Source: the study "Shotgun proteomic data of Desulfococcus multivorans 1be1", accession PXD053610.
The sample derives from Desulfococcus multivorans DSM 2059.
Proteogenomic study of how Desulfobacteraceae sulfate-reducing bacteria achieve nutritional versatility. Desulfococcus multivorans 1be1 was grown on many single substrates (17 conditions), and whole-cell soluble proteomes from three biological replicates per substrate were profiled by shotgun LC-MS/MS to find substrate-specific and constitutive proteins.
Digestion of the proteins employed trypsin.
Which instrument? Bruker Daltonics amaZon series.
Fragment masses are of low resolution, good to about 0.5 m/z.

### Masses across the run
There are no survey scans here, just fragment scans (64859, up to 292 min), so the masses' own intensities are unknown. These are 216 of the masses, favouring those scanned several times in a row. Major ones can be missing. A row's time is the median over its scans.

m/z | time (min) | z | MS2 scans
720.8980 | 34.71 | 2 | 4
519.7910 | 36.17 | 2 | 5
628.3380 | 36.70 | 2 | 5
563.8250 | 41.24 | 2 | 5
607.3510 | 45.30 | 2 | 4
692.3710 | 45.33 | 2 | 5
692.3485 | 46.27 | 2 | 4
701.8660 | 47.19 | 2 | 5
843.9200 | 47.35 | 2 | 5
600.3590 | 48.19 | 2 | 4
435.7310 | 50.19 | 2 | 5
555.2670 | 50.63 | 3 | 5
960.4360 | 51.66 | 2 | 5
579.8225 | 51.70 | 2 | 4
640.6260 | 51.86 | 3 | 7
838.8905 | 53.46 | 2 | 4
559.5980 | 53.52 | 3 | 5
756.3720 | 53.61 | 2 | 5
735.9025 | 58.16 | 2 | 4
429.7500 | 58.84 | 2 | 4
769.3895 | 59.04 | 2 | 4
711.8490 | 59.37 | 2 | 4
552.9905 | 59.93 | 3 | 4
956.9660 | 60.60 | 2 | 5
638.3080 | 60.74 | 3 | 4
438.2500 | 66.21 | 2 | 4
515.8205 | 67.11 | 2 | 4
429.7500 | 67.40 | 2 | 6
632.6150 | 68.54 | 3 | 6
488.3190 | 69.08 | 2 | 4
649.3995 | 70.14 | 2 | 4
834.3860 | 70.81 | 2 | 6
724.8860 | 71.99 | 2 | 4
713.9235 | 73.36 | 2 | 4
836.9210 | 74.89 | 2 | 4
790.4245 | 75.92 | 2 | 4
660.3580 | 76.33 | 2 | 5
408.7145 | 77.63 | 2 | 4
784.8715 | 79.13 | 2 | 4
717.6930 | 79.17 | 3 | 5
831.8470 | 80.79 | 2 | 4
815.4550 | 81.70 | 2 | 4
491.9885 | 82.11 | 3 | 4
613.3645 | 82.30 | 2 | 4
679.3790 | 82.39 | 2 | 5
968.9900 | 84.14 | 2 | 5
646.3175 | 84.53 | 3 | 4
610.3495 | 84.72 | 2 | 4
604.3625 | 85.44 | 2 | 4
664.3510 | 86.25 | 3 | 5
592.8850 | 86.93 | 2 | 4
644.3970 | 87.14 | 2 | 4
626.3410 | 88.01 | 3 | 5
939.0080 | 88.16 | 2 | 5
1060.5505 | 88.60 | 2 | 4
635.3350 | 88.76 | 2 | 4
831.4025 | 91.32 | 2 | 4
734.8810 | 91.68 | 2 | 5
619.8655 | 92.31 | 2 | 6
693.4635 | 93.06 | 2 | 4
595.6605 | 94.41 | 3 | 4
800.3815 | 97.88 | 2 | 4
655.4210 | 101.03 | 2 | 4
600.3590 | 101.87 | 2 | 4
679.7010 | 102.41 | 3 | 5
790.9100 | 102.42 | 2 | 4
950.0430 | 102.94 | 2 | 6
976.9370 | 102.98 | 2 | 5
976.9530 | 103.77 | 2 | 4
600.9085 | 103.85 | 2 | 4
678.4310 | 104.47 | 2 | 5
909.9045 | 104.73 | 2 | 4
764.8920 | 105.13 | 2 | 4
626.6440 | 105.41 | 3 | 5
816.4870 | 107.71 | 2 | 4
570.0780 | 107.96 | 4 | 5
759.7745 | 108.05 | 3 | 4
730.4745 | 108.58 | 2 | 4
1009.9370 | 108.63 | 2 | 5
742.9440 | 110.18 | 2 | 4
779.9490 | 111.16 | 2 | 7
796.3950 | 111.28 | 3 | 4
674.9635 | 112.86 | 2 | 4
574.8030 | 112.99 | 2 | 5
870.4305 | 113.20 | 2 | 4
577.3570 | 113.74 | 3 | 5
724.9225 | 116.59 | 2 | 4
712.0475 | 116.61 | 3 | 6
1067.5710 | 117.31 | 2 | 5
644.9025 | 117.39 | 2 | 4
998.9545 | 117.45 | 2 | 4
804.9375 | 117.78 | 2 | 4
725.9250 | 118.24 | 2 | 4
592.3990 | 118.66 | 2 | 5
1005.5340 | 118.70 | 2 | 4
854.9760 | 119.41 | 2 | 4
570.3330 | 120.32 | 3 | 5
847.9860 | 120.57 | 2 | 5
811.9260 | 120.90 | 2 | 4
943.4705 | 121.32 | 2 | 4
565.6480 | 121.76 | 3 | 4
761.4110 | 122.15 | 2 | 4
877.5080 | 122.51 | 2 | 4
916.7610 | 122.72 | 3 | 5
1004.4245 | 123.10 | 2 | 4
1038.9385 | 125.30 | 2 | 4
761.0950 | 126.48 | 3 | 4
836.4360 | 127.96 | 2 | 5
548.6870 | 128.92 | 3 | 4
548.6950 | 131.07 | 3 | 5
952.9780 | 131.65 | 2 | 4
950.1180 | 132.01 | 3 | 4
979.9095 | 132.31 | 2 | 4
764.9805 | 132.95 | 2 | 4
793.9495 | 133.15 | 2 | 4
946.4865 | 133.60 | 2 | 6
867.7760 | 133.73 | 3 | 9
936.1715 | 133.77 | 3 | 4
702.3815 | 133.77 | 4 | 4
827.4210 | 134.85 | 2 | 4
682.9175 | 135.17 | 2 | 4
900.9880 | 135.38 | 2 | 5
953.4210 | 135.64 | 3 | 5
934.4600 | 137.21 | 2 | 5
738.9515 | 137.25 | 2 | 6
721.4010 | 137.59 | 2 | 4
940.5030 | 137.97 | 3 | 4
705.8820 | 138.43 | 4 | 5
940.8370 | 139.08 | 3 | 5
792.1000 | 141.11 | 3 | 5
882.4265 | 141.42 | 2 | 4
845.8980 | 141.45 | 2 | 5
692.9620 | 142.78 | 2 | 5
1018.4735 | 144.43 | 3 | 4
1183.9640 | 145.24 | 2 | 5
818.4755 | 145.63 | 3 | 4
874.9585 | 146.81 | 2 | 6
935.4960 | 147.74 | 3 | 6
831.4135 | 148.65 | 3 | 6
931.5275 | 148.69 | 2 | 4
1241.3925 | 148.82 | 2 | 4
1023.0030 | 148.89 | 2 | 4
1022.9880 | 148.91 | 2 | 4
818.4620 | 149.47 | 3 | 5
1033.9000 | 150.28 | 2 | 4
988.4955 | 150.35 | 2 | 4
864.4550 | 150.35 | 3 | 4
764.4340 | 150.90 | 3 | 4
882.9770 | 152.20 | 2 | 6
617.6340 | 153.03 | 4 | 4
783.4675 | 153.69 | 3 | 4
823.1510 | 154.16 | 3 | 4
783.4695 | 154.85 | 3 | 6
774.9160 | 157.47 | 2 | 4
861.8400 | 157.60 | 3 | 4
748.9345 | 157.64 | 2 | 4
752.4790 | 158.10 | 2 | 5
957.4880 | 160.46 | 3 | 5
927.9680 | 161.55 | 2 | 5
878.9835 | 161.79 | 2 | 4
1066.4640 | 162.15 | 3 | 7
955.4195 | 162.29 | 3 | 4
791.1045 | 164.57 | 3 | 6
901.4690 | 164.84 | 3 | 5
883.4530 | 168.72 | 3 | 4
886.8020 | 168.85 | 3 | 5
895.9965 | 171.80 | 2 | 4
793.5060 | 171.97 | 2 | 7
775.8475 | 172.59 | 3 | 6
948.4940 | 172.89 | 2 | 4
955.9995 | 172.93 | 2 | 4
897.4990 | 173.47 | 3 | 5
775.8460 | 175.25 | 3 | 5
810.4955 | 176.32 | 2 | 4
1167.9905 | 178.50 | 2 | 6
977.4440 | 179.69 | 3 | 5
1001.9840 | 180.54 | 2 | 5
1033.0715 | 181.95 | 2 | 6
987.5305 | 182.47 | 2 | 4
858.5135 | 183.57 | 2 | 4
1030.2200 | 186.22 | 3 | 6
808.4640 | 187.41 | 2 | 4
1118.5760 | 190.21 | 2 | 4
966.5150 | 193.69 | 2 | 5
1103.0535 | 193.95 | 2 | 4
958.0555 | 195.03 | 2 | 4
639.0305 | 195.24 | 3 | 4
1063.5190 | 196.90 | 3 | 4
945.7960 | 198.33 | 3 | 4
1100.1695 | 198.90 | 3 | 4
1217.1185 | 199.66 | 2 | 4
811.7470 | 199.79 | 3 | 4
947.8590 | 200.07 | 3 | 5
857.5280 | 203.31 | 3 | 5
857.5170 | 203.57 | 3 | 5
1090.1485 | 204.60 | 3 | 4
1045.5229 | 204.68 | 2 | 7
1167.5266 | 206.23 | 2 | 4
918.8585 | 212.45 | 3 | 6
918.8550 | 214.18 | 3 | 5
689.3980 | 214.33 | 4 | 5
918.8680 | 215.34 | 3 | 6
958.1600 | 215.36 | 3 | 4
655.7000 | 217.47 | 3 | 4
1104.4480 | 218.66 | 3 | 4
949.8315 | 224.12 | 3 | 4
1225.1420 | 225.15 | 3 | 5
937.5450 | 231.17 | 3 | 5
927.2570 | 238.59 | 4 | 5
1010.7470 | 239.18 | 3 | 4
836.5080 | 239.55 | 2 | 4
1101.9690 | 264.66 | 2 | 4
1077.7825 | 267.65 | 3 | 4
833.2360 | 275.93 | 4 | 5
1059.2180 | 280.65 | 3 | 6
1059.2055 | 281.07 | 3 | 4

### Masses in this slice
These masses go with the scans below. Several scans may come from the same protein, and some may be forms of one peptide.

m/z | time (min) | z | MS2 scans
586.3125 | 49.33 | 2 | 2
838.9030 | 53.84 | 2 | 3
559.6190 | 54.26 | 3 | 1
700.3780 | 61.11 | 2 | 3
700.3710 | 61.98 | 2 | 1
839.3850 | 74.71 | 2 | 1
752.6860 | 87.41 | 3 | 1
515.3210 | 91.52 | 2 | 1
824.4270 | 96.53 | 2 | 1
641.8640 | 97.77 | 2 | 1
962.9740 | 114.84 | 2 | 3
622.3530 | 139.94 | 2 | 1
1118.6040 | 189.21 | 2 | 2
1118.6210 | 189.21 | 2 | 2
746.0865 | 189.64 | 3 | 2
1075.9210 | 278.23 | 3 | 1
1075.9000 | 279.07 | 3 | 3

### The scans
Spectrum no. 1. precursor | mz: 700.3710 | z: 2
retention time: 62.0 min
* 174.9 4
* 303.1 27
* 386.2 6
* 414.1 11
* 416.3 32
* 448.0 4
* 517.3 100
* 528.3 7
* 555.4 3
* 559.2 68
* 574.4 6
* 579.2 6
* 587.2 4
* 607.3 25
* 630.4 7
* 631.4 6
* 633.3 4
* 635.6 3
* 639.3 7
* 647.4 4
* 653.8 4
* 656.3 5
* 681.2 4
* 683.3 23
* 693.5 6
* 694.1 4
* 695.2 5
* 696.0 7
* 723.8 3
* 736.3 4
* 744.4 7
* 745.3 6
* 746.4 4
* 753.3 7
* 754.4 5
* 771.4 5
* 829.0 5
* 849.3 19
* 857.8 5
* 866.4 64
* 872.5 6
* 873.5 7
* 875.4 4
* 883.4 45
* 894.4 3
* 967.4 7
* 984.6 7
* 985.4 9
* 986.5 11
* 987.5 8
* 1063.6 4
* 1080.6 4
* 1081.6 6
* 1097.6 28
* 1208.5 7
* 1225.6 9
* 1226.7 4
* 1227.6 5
Ranking:
1. GENLNQNITLQR: secure
Ions assigned:
| m/z | ion |
|---|---|
| 303.1 | y2 |
| 416.3 | y3 |
| 517.3 | y4 |
| 630.4 | y5 |
| 744.4 | y6 |
| 872.5 | y7 |
| 986.5 | y8 |
| 607.3 | y10^2 |
| 414.1 | b4 |
| 528.3 | b5 |
| 656.3 | b6 |
| 883.4 | b8 |
| 984.6 | b9 |
| 1097.6 | b10 |
| 1225.6 | b11 |
| 1081.6 | y9-H2O |
| 639.3 | b6-NH3 |
| 753.3 | b7-NH3 |
| 866.4 | b8-NH3 |
| 967.4 | b9-NH3 |
| 1080.6 | b10-NH3 |
| 1208.5 | b11-NH3 |
| 386.2 | a4 |
| 987.5 | y8 iso1 |
| 1226.7 | b11 iso1 |

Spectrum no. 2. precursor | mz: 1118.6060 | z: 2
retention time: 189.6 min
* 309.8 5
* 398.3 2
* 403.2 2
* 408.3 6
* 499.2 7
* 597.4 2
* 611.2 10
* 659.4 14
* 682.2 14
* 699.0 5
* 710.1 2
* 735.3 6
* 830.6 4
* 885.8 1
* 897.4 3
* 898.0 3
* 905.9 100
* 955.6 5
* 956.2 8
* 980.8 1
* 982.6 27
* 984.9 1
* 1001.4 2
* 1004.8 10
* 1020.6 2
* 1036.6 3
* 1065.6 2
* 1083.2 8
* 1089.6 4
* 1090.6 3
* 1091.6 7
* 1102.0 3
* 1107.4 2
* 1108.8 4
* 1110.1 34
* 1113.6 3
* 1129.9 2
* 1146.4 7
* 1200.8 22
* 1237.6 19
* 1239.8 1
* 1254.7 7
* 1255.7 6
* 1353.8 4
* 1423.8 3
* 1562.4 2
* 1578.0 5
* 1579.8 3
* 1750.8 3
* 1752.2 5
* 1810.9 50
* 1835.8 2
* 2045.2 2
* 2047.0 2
Ranking:
1. QVVVPPDGMIAFPLIGDVNVR: probable
Ions assigned:
| m/z | ion |
|---|---|
| 659.4 | y6 |
| 982.6 | y9 |
| 1129.9 | y10 |
| 1200.8 | y11 |
| 1810.9 | y17 |
| 905.9 | y17^2 |
| 955.6 | y18^2 |
| 1004.8 | y19^2 |
| 735.3 | b7 |
| 1036.6 | b10 |
| 1107.4 | b11 |
| 1254.7 | b12 |
| 1578.0 | b15 |
| 408.3 | b4-H2O |
| 1089.6 | b11-H2O |
| 1237.6 | b12-NH3 |
| 2045.2 | b20-NH3 |
| 398.3 | a4 |
| 1110.1 | precursor-H2O^2 |
| 1255.7 | b12 iso1 |

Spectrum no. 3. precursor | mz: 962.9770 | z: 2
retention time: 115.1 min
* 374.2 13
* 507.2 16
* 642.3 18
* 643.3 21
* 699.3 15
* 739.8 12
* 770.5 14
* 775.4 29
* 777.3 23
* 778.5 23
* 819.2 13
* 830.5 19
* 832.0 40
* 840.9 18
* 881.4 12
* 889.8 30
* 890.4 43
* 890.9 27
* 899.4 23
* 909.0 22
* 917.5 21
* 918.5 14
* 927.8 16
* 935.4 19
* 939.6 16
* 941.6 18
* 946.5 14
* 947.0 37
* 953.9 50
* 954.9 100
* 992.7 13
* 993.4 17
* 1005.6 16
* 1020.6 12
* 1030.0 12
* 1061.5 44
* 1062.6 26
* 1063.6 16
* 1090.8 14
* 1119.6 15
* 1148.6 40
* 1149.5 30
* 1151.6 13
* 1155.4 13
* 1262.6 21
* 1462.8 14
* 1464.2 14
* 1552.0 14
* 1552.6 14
Ranking:
1. VYLAC[+57.0215]GISGSFQHMGGIK: secure
Ions assigned:
| m/z | ion |
|---|---|
| 374.2 | y4 |
| 642.3 | y6 |
| 770.5 | y7 |
| 917.5 | y8 |
| 1061.5 | y10 |
| 1148.6 | y11 |
| 739.8 | y14^2 |
| 775.4 | y15^2 |
| 832.0 | y16^2 |
| 777.3 | b7 |
| 1155.4 | b11 |
| 890.4 | b17^2 |
| 899.4 | y8-H2O |
| 953.9 | precursor-H2O^2 |
| 954.9 | precursor-NH3^2 |
| 918.5 | y8 iso1 |
| 1062.6 | y10 iso1 |
| 1149.5 | y11 iso1 |

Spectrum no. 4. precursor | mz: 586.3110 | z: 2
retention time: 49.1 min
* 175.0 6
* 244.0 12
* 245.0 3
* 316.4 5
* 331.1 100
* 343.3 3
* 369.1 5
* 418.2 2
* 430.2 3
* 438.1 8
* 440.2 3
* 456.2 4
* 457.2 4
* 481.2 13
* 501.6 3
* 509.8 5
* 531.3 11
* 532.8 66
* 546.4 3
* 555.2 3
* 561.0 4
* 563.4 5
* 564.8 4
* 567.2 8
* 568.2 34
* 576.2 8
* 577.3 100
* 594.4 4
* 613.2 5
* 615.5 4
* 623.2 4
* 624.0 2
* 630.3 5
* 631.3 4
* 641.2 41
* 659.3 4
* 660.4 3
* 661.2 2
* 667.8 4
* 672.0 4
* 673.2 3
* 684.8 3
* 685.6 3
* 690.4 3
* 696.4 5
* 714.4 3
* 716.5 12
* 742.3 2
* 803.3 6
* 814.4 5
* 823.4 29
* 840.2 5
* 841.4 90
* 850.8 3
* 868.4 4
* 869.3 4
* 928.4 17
Ranking:
1. [-17.0265]-QVGTSGQTVSPK: secure
Ions assigned:
| m/z | ion |
|---|---|
| 244.0 | y2 |
| 331.1 | y3 |
| 430.2 | y4 |
| 531.3 | y5 |
| 659.3 | y6 |
| 716.5 | y7 |
| 803.3 | y8 |
| 481.2 | y10^2 |
| 369.1 | b4 |
| 456.2 | b5 |
| 641.2 | b7 |
| 742.3 | b8 |
| 841.4 | b9 |
| 928.4 | b10 |
| 438.1 | b5-H2O |
| 623.2 | b7-H2O |
| 823.4 | b9-H2O |
| 577.3 | precursor-H2O^2 |

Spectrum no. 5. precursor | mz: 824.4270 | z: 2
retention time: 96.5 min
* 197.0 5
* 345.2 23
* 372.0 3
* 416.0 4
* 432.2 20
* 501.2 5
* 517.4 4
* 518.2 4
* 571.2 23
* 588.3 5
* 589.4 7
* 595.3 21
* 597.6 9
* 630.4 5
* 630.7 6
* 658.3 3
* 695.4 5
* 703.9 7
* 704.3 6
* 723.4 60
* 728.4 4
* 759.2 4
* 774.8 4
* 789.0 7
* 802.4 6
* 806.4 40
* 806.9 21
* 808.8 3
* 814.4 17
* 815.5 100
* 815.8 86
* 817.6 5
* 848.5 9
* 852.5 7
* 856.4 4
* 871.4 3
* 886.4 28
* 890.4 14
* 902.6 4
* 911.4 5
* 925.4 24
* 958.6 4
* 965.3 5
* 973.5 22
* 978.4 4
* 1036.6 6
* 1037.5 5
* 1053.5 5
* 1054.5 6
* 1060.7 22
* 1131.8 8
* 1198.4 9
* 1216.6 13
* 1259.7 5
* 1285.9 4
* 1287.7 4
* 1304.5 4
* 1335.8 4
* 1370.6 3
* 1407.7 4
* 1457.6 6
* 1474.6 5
Ranking:
1. QIFQASSYGAYSGIR: secure
Ions assigned:
| m/z | ion |
|---|---|
| 345.2 | y3 |
| 432.2 | y4 |
| 595.3 | y5 |
| 723.4 | y7 |
| 886.4 | y8 |
| 973.5 | y9 |
| 1060.7 | y10 |
| 1259.7 | y12 |
| 630.4 | y12^2 |
| 703.9 | y13^2 |
| 517.4 | b4 |
| 588.3 | b5 |
| 925.4 | b8 |
| 1053.5 | b10 |
| 1216.6 | b11 |
| 571.2 | b5-NH3 |
| 658.3 | b6-NH3 |
| 1036.6 | b10-NH3 |
| 1198.4 | b11-H2O |
| 815.5 | precursor-H2O^2 |
| 1037.5 | b10-NH3 iso1 |

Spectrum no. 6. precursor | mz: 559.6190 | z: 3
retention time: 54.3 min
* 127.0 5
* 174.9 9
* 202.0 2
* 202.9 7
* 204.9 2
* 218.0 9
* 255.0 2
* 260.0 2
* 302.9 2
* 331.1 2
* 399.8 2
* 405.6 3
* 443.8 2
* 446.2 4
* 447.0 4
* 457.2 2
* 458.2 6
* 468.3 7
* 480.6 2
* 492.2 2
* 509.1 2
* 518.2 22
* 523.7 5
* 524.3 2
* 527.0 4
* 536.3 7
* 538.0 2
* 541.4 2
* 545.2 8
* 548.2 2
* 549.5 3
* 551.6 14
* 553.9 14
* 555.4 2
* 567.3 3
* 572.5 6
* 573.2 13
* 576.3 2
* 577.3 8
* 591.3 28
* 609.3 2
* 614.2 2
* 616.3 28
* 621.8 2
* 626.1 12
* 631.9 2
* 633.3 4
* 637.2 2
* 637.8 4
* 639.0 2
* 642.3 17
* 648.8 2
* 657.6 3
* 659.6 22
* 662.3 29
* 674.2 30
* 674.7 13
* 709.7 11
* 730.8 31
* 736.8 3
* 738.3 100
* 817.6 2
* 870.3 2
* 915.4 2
Ranking:
1. AMGADVSC[+57.0215]SRPIVDAK: secure
Ions assigned:
| m/z | ion |
|---|---|
| 218.0 | y2 |
| 642.3 | y6 |
| 616.3 | y11^2 |
| 674.2 | y12^2 |
| 709.7 | y13^2 |
| 738.3 | y14^2 |
| 202.9 | b2 |
| 260.0 | b3 |
| 331.1 | b4 |
| 446.2 | b5 |
| 518.2 | b10^2 |
| 730.8 | b14^2 |
| 174.9 | a2 |
| 553.9 | precursor-H2O^3 |

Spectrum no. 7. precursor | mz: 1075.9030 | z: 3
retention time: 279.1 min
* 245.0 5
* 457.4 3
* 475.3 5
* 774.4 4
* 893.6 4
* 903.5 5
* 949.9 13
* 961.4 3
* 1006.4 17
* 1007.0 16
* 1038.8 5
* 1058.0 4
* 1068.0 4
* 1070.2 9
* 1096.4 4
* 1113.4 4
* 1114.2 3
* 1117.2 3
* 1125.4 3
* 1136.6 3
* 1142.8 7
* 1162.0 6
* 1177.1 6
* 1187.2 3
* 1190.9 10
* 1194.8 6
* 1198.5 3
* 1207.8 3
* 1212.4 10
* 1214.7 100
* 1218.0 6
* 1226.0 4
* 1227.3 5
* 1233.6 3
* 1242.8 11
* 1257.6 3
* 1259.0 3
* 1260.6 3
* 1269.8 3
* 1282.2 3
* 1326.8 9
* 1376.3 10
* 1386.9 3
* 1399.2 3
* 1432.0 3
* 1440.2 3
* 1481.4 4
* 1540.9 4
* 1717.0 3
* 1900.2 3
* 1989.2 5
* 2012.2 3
Ranking:
1. APIFQVADVGIVADILEFLPELTEAVEQAK: probable
Ions assigned:
| m/z | ion |
|---|---|
| 475.3 | y4 |
| 774.4 | y7 |
| 1214.7 | y11 |
| 1717.0 | y15 |
| 1058.0 | y19^2 |
| 1399.2 | y26^2 |
| 949.9 | b18^2 |
| 2012.2 | b19 |
| 1006.4 | b19^2 |
| 1376.3 | b26^2 |
| 1282.2 | b24-H2O^2 |
| 1070.2 | precursor-H2O^3 |

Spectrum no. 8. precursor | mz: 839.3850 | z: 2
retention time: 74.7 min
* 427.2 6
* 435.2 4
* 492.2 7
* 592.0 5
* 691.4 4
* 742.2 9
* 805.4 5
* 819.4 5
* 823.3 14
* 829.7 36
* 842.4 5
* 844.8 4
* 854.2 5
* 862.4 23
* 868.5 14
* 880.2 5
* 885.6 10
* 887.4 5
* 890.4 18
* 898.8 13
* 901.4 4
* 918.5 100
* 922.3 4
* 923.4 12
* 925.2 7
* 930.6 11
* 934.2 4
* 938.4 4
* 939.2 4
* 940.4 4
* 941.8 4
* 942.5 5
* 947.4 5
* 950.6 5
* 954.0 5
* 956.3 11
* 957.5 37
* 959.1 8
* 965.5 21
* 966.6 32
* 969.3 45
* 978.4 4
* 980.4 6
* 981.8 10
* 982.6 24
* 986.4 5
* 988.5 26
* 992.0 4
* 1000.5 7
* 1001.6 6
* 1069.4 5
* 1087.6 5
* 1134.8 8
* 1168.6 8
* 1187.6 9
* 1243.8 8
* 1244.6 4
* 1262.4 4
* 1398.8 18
Ranking:
1. GGDDAEGGTVEVVGMER: probable
Ions assigned:
| m/z | ion |
|---|---|
| 435.2 | y3 |
| 492.2 | y4 |
| 819.4 | y7 |
| 918.5 | y8 |
| 988.5 | b11 |
| 1087.6 | b12 |
| 1243.8 | b14 |
| 742.2 | b9-H2O |
| 1069.4 | b12-H2O |
| 1168.6 | b13-H2O |

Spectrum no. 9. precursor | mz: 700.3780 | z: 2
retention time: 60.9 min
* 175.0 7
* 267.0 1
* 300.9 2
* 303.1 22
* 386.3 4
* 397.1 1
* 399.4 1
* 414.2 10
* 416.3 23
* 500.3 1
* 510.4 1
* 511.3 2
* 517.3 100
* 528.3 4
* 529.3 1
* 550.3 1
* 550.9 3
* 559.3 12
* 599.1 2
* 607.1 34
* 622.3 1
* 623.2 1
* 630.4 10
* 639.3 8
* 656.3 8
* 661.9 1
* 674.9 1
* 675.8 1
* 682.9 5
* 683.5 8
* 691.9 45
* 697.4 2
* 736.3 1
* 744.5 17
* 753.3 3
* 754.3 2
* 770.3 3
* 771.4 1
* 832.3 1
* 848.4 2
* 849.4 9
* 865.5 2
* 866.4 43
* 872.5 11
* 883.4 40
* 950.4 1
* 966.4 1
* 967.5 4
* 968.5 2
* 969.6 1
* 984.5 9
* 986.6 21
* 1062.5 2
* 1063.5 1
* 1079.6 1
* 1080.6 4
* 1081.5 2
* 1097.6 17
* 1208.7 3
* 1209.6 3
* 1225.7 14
Same precursor as scan 1. Shared peaks include that scan's y2, y3, y4, y5, y6, y7, y8 and y10^2.
Ranking:
1. GENLNQNITLQR: secure
Ions assigned:
| m/z | ion |
|---|---|
| 303.1 | y2 |
| 416.3 | y3 |
| 517.3 | y4 |
| 630.4 | y5 |
| 744.5 | y6 |
| 872.5 | y7 |
| 986.6 | y8 |
| 607.1 | y10^2 |
| 414.2 | b4 |
| 528.3 | b5 |
| 656.3 | b6 |
| 770.3 | b7 |
| 883.4 | b8 |
| 984.5 | b9 |
| 1097.6 | b10 |
| 1225.7 | b11 |
| 511.3 | b5-NH3 |
| 639.3 | b6-NH3 |
| 753.3 | b7-NH3 |
| 865.5 | b8-H2O |
| 866.4 | b8-NH3 |
| 967.5 | b9-NH3 |
| 1080.6 | b10-NH3 |
| 1208.7 | b11-NH3 |
| 386.3 | a4 |
| 529.3 | b5 iso1 |
| 754.3 | b7-NH3 iso1 |
| 771.4 | b7 iso1 |
| 1081.5 | b10-NH3 iso1 |

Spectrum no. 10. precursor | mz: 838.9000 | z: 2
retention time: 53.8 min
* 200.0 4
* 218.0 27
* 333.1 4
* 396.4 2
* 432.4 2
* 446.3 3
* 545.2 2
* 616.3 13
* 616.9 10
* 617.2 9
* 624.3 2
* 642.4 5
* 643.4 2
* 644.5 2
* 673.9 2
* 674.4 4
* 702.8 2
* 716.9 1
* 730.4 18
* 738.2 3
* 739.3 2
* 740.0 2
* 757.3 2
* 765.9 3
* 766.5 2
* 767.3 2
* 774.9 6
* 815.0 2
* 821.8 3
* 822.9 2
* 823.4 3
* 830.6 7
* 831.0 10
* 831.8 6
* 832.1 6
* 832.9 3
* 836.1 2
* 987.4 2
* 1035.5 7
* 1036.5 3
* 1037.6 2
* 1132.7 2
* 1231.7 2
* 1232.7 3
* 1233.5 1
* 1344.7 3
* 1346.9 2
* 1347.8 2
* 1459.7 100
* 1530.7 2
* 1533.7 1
The same neutral mass as scan 6, at another charge and at about the same time. Shared peaks include scan 6's b5, b14^2, y6, y11^2 and y14^2.
Ranking:
1. AMGADVSC[+57.0215]SRPIVDAK: secure
Ions assigned:
| m/z | ion |
|---|---|
| 333.1 | y3 |
| 432.4 | y4 |
| 642.4 | y6 |
| 1132.7 | y10 |
| 616.3 | y11^2 |
| 1346.9 | y12 |
| 738.2 | y14^2 |
| 446.3 | b5 |
| 1035.5 | b10 |
| 1344.7 | b13 |
| 1459.7 | b14 |
| 730.4 | b14^2 |
| 624.3 | y6-H2O |
| 643.4 | y6 iso1 |
| 1036.5 | b10 iso1 |

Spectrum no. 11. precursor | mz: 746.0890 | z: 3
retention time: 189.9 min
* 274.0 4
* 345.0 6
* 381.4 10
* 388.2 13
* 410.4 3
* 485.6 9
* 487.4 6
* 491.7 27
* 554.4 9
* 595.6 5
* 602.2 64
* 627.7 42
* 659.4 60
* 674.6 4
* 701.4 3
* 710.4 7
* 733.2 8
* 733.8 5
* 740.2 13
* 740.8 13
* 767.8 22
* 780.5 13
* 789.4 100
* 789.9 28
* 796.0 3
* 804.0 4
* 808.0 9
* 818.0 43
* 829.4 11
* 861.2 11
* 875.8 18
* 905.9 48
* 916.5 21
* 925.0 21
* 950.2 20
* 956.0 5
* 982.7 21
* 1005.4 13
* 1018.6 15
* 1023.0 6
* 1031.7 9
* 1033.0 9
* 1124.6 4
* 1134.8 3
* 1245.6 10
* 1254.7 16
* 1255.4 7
Same neutral mass as scan 2, at another charge and at about the same time. Recurring here: that scan's b12, y6, y9 and y17^2.
Ranking:
1. QVVVPPDGMIAFPLIGDVNVR: probable
Ions assigned:
| m/z | ion |
|---|---|
| 388.2 | y3 |
| 487.4 | y4 |
| 602.2 | y5 |
| 659.4 | y6 |
| 982.7 | y9 |
| 905.9 | y17^2 |
| 1005.4 | y19^2 |
| 554.4 | b11^2 |
| 1254.7 | b12 |
| 627.7 | b12^2 |
| 733.2 | b14^2 |
| 789.4 | b15^2 |
| 818.0 | b16^2 |
| 875.8 | b17^2 |
| 925.0 | b18^2 |
| 1031.7 | b20^2 |
| 1018.6 | b10-H2O |
| 780.5 | b15-H2O^2 |
| 740.2 | precursor-H2O^3 |

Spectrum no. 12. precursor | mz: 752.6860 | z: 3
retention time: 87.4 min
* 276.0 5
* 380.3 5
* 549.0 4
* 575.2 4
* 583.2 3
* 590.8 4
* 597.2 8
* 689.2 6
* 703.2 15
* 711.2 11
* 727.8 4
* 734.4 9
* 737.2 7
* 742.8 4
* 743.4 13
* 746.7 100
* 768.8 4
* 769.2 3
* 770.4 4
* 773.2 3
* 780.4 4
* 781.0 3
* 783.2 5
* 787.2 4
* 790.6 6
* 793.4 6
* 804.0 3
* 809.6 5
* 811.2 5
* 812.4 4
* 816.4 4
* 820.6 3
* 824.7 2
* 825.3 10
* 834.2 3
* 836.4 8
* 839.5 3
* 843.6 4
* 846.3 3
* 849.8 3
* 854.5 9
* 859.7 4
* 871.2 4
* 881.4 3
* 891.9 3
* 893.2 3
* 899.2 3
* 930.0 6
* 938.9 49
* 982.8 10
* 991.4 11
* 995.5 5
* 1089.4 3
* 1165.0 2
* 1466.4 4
Ranking:
1. EHIPMLDASLANKDNESDTR: probable
Ions assigned:
| m/z | ion |
|---|---|
| 575.2 | y10^2 |
| 938.9 | y17^2 |
| 995.5 | y18^2 |
| 380.3 | b3 |
| 991.4 | b18^2 |
| 982.8 | b18-NH3^2 |
| 703.2 | y6-H2O or b6-H2O |
| 711.2 | b13^2 or y13^2 |
| 825.3 | b15^2 or y15^2 |
| 746.7 | precursor-H2O^3 |

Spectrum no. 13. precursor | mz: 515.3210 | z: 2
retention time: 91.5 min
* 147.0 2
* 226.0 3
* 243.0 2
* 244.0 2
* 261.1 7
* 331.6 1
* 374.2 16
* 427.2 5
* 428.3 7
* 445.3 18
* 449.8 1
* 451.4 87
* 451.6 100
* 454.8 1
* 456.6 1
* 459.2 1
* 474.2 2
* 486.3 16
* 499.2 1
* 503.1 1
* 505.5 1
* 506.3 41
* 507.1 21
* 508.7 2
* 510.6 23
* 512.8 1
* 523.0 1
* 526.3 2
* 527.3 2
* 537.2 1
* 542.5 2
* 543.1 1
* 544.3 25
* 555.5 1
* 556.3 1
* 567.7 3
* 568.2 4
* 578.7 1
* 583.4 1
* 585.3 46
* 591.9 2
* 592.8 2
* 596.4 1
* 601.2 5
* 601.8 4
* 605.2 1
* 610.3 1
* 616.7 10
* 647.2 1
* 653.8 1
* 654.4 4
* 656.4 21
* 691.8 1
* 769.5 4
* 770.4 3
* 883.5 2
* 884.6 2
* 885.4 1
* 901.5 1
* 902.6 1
Ranking:
1. GAPFIVAINK: secure
Ions assigned:
| m/z | ion |
|---|---|
| 261.1 | y2 |
| 374.2 | y3 |
| 445.3 | y4 |
| 544.3 | y5 |
| 451.6 | y8^2 |
| 226.0 | b3 |
| 486.3 | b5 |
| 585.3 | b6 |
| 656.4 | b7 |
| 769.5 | b8 |
| 427.2 | y4-H2O |
| 428.3 | y4-NH3 |
| 526.3 | y5-H2O |
| 506.3 | precursor-H2O^2 |

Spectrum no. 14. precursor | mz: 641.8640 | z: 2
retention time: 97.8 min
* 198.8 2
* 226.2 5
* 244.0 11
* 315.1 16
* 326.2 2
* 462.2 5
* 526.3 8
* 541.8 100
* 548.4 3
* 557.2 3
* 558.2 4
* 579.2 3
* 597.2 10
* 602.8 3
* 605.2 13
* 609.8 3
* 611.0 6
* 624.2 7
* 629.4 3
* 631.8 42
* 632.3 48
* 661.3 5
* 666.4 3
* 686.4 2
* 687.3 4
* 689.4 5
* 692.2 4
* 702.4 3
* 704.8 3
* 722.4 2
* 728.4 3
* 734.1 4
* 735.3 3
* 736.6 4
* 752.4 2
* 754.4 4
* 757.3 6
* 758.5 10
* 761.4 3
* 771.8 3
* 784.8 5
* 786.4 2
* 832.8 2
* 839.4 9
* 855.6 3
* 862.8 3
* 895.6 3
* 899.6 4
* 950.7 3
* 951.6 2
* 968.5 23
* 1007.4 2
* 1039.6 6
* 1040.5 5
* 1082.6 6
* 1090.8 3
Ranking:
1. LSPDLAEEIAPK: secure
Ions assigned:
| m/z | ion |
|---|---|
| 244.0 | y2 |
| 315.1 | y3 |
| 557.2 | y5 |
| 686.4 | y6 |
| 757.3 | y7 |
| 1082.6 | y10 |
| 541.8 | y10^2 |
| 526.3 | b5 |
| 597.2 | b6 |
| 968.5 | b9 |
| 1039.6 | b10 |
| 226.2 | y2-H2O |
| 579.2 | b6-H2O |
| 1040.5 | b10 iso1 |

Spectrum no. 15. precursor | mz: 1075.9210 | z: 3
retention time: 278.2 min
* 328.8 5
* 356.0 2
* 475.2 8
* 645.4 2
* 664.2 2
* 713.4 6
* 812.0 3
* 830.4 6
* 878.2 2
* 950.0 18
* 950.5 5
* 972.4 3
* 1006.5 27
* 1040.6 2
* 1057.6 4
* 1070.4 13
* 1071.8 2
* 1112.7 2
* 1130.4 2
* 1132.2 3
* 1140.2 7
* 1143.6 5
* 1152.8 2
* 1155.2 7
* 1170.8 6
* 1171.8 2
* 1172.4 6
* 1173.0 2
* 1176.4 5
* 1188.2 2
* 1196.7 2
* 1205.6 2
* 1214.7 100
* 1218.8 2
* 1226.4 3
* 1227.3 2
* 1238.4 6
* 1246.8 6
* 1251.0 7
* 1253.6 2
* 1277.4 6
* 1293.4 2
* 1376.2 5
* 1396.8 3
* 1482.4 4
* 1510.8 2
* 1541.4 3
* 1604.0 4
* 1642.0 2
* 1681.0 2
Same precursor as scan 7. Shared peaks include scan 7's b18^2, b19^2, b26^2, y4 and y11.
Ranking:
1. APIFQVADVGIVADILEFLPELTEAVEQAK: uncertain
Ions assigned:
| m/z | ion |
|---|---|
| 475.2 | y4 |
| 645.4 | y6 |
| 1214.7 | y11 |
| 1604.0 | y14 |
| 1396.8 | b14 |
| 812.0 | b16^2 |
| 950.0 | b18^2 |
| 1006.5 | b19^2 |
| 1176.4 | b22^2 |
| 1376.2 | b26^2 |
| 1196.7 | y11-H2O |
| 1070.4 | precursor-H2O^3 |

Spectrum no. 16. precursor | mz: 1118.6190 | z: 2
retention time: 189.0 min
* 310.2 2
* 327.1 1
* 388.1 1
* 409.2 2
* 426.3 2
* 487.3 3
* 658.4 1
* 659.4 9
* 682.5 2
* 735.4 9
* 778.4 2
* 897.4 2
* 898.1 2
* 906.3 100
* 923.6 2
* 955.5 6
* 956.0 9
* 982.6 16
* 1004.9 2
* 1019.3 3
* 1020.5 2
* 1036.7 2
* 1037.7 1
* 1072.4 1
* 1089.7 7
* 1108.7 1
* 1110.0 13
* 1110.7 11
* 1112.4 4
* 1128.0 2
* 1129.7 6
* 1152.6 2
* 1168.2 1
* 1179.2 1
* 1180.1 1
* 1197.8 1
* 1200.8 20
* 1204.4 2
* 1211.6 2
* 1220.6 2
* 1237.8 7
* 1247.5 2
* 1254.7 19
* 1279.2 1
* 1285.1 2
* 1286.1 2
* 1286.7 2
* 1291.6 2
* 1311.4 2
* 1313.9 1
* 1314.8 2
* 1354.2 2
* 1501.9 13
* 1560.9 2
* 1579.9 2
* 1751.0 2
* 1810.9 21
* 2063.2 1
The same neutral mass as scan 11, at another charge. Shared peaks include scan 11's b12, y4, y6, y9 and y17^2.
Ranking:
1. QVVVPPDGMIAFPLIGDVNVR: secure
Ions assigned:
| m/z | ion |
|---|---|
| 487.3 | y4 |
| 659.4 | y6 |
| 982.6 | y9 |
| 1129.7 | y10 |
| 1200.8 | y11 |
| 1501.9 | y14 |
| 1810.9 | y17 |
| 906.3 | y17^2 |
| 955.5 | y18^2 |
| 426.3 | b4 |
| 735.4 | b7 |
| 923.6 | b9 |
| 1036.7 | b10 |
| 1254.7 | b12 |
| 310.2 | b3-NH3 |
| 1089.7 | b11-H2O |
| 1237.8 | b12-NH3 |
| 1110.0 | precursor-H2O^2 |
| 1037.7 | b10 iso1 |

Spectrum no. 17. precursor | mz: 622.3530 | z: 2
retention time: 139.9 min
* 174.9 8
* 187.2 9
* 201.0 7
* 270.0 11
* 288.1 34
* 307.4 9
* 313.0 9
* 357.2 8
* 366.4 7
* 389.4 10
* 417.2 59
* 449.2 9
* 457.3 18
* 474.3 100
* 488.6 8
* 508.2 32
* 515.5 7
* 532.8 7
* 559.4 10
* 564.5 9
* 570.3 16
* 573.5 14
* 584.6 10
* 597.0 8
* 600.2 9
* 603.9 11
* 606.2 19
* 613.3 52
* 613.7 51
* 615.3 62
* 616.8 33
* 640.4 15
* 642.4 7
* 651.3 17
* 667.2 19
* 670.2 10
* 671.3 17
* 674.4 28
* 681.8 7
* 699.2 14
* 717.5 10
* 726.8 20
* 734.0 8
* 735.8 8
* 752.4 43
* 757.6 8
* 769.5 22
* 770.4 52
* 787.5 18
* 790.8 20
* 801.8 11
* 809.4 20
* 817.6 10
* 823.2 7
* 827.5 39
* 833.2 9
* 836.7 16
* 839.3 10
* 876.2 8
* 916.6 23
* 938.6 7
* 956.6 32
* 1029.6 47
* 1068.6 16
Ranking:
1. DLVELTVGELR: secure
Ions assigned:
| m/z | ion |
|---|---|
| 174.9 | y1 |
| 288.1 | y2 |
| 417.2 | y3 |
| 474.3 | y4 |
| 573.5 | y5 |
| 674.4 | y6 |
| 787.5 | y7 |
| 916.6 | y8 |
| 508.2 | y9^2 |
| 457.3 | b4 |
| 570.3 | b5 |
| 671.3 | b6 |
| 770.4 | b7 |
| 827.5 | b8 |
| 956.6 | b9 |
| 769.5 | y7-H2O |
| 752.4 | b7-H2O |
| 809.4 | b8-H2O |
| 938.6 | b9-H2O |
| 201.0 | a2 |
| 613.3 | precursor-H2O^2 |

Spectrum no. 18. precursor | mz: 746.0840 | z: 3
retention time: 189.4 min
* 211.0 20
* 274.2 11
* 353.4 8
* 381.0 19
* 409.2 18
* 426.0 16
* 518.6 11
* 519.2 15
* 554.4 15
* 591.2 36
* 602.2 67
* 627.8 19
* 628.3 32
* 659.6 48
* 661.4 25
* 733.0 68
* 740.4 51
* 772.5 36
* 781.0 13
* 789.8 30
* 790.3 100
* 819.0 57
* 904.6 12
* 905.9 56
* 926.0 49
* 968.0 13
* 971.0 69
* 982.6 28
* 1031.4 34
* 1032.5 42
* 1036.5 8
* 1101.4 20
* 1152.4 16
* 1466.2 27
The same neutral mass as scan 16, at another charge and at about the same time. The peaks in common include scan 16's b10, y6, y9 and y17^2.
Ranking:
1. QVVVPPDGMIAFPLIGDVNVR: probable
Ions assigned:
| m/z | ion |
|---|---|
| 274.2 | y2 |
| 602.2 | y5 |
| 659.6 | y6 |
| 772.5 | y7 |
| 982.6 | y9 |
| 905.9 | y17^2 |
| 1036.5 | b10 |
| 519.2 | b10^2 |
| 554.4 | b11^2 |
| 627.8 | b12^2 |
| 733.0 | b14^2 |
| 789.8 | b15^2 |
| 1031.4 | b20^2 |
| 211.0 | b2-NH3 |
| 409.2 | b4-NH3 |
| 740.4 | precursor-H2O^3 |

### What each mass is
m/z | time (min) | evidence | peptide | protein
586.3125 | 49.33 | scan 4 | [-17.0265]-QVGTSGQTVSPK | Electron transfer flavoprotein alpha subunit (S7U661)
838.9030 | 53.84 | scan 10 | AMGADVSC[+57.0215]SRPIVDAK | Electron transfer flavoprotein alpha subunit (S7U661)
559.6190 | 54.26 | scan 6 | AMGADVSC[+57.0215]SRPIVDAK | Electron transfer flavoprotein alpha subunit (S7U661)
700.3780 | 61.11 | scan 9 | GENLNQNITLQR | Polysaccharide export protein (S7UPN7)
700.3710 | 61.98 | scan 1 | GENLNQNITLQR | Polysaccharide export protein (S7UPN7)
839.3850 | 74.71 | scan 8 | GGDDAEGGTVEVVGMER | hslU
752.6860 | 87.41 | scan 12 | EHIPMLDASLANKDNESDTR | Stress protein (S7T803)
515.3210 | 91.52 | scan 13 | GAPFIVAINK | a variant or close relative of Electron transfer flavoprotein alpha subunit (S7U661)
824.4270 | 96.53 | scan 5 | QIFQASSYGAYSGIR | Stress protein (S7T803)
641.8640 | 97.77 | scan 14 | LSPDLAEEIAPK | hslU
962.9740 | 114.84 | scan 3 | VYLAC[+57.0215]GISGSFQHMGGIK | Electron transfer flavoprotein alpha subunit (S7U661)
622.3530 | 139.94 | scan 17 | DLVELTVGELR | hslU
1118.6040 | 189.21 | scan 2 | QVVVPPDGMIAFPLIGDVNVR | Polysaccharide export protein (S7UPN7)
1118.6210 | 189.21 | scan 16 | QVVVPPDGMIAFPLIGDVNVR | Polysaccharide export protein (S7UPN7)
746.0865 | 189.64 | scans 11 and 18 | QVVVPPDGMIAFPLIGDVNVR | Polysaccharide export protein (S7UPN7)
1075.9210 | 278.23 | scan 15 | APIFQVADVGIVADILEFLPELTEAVEQAK (uncertain) | a variant or close relative of Electron transfer flavoprotein alpha subunit (S7U661), if the peptide is right
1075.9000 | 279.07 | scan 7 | APIFQVADVGIVADILEFLPELTEAVEQAK | a variant or close relative of Electron transfer flavoprotein alpha subunit (S7U661)

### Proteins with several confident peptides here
- Scans 1, 2, 9, 11, 16 and 18: 2 peptides of Polysaccharide export protein (dsmv_0704, S7UPN7). These scans cover residues 48-68 and 166-177 of its 184 residues.
- Scans 3, 4, 6, 7, 10 and 13: 5 peptides of Electron transfer flavoprotein alpha subunit (dsmv_1052, S7U661) or of its close relatives. Scan 15 may belong here too.
- Scans 5 and 12: 2 peptides of Stress protein (dsmv_3508, S7T803). These scans cover residues 87-106 and 162-176 of its 290 residues.
- Scans 8, 14 and 17: 3 peptides of ATP-dependent protease ATPase subunit HslU (hslU, S7VK13). These scans cover residues 40-51, 102-112 and 146-162 of its 457 residues.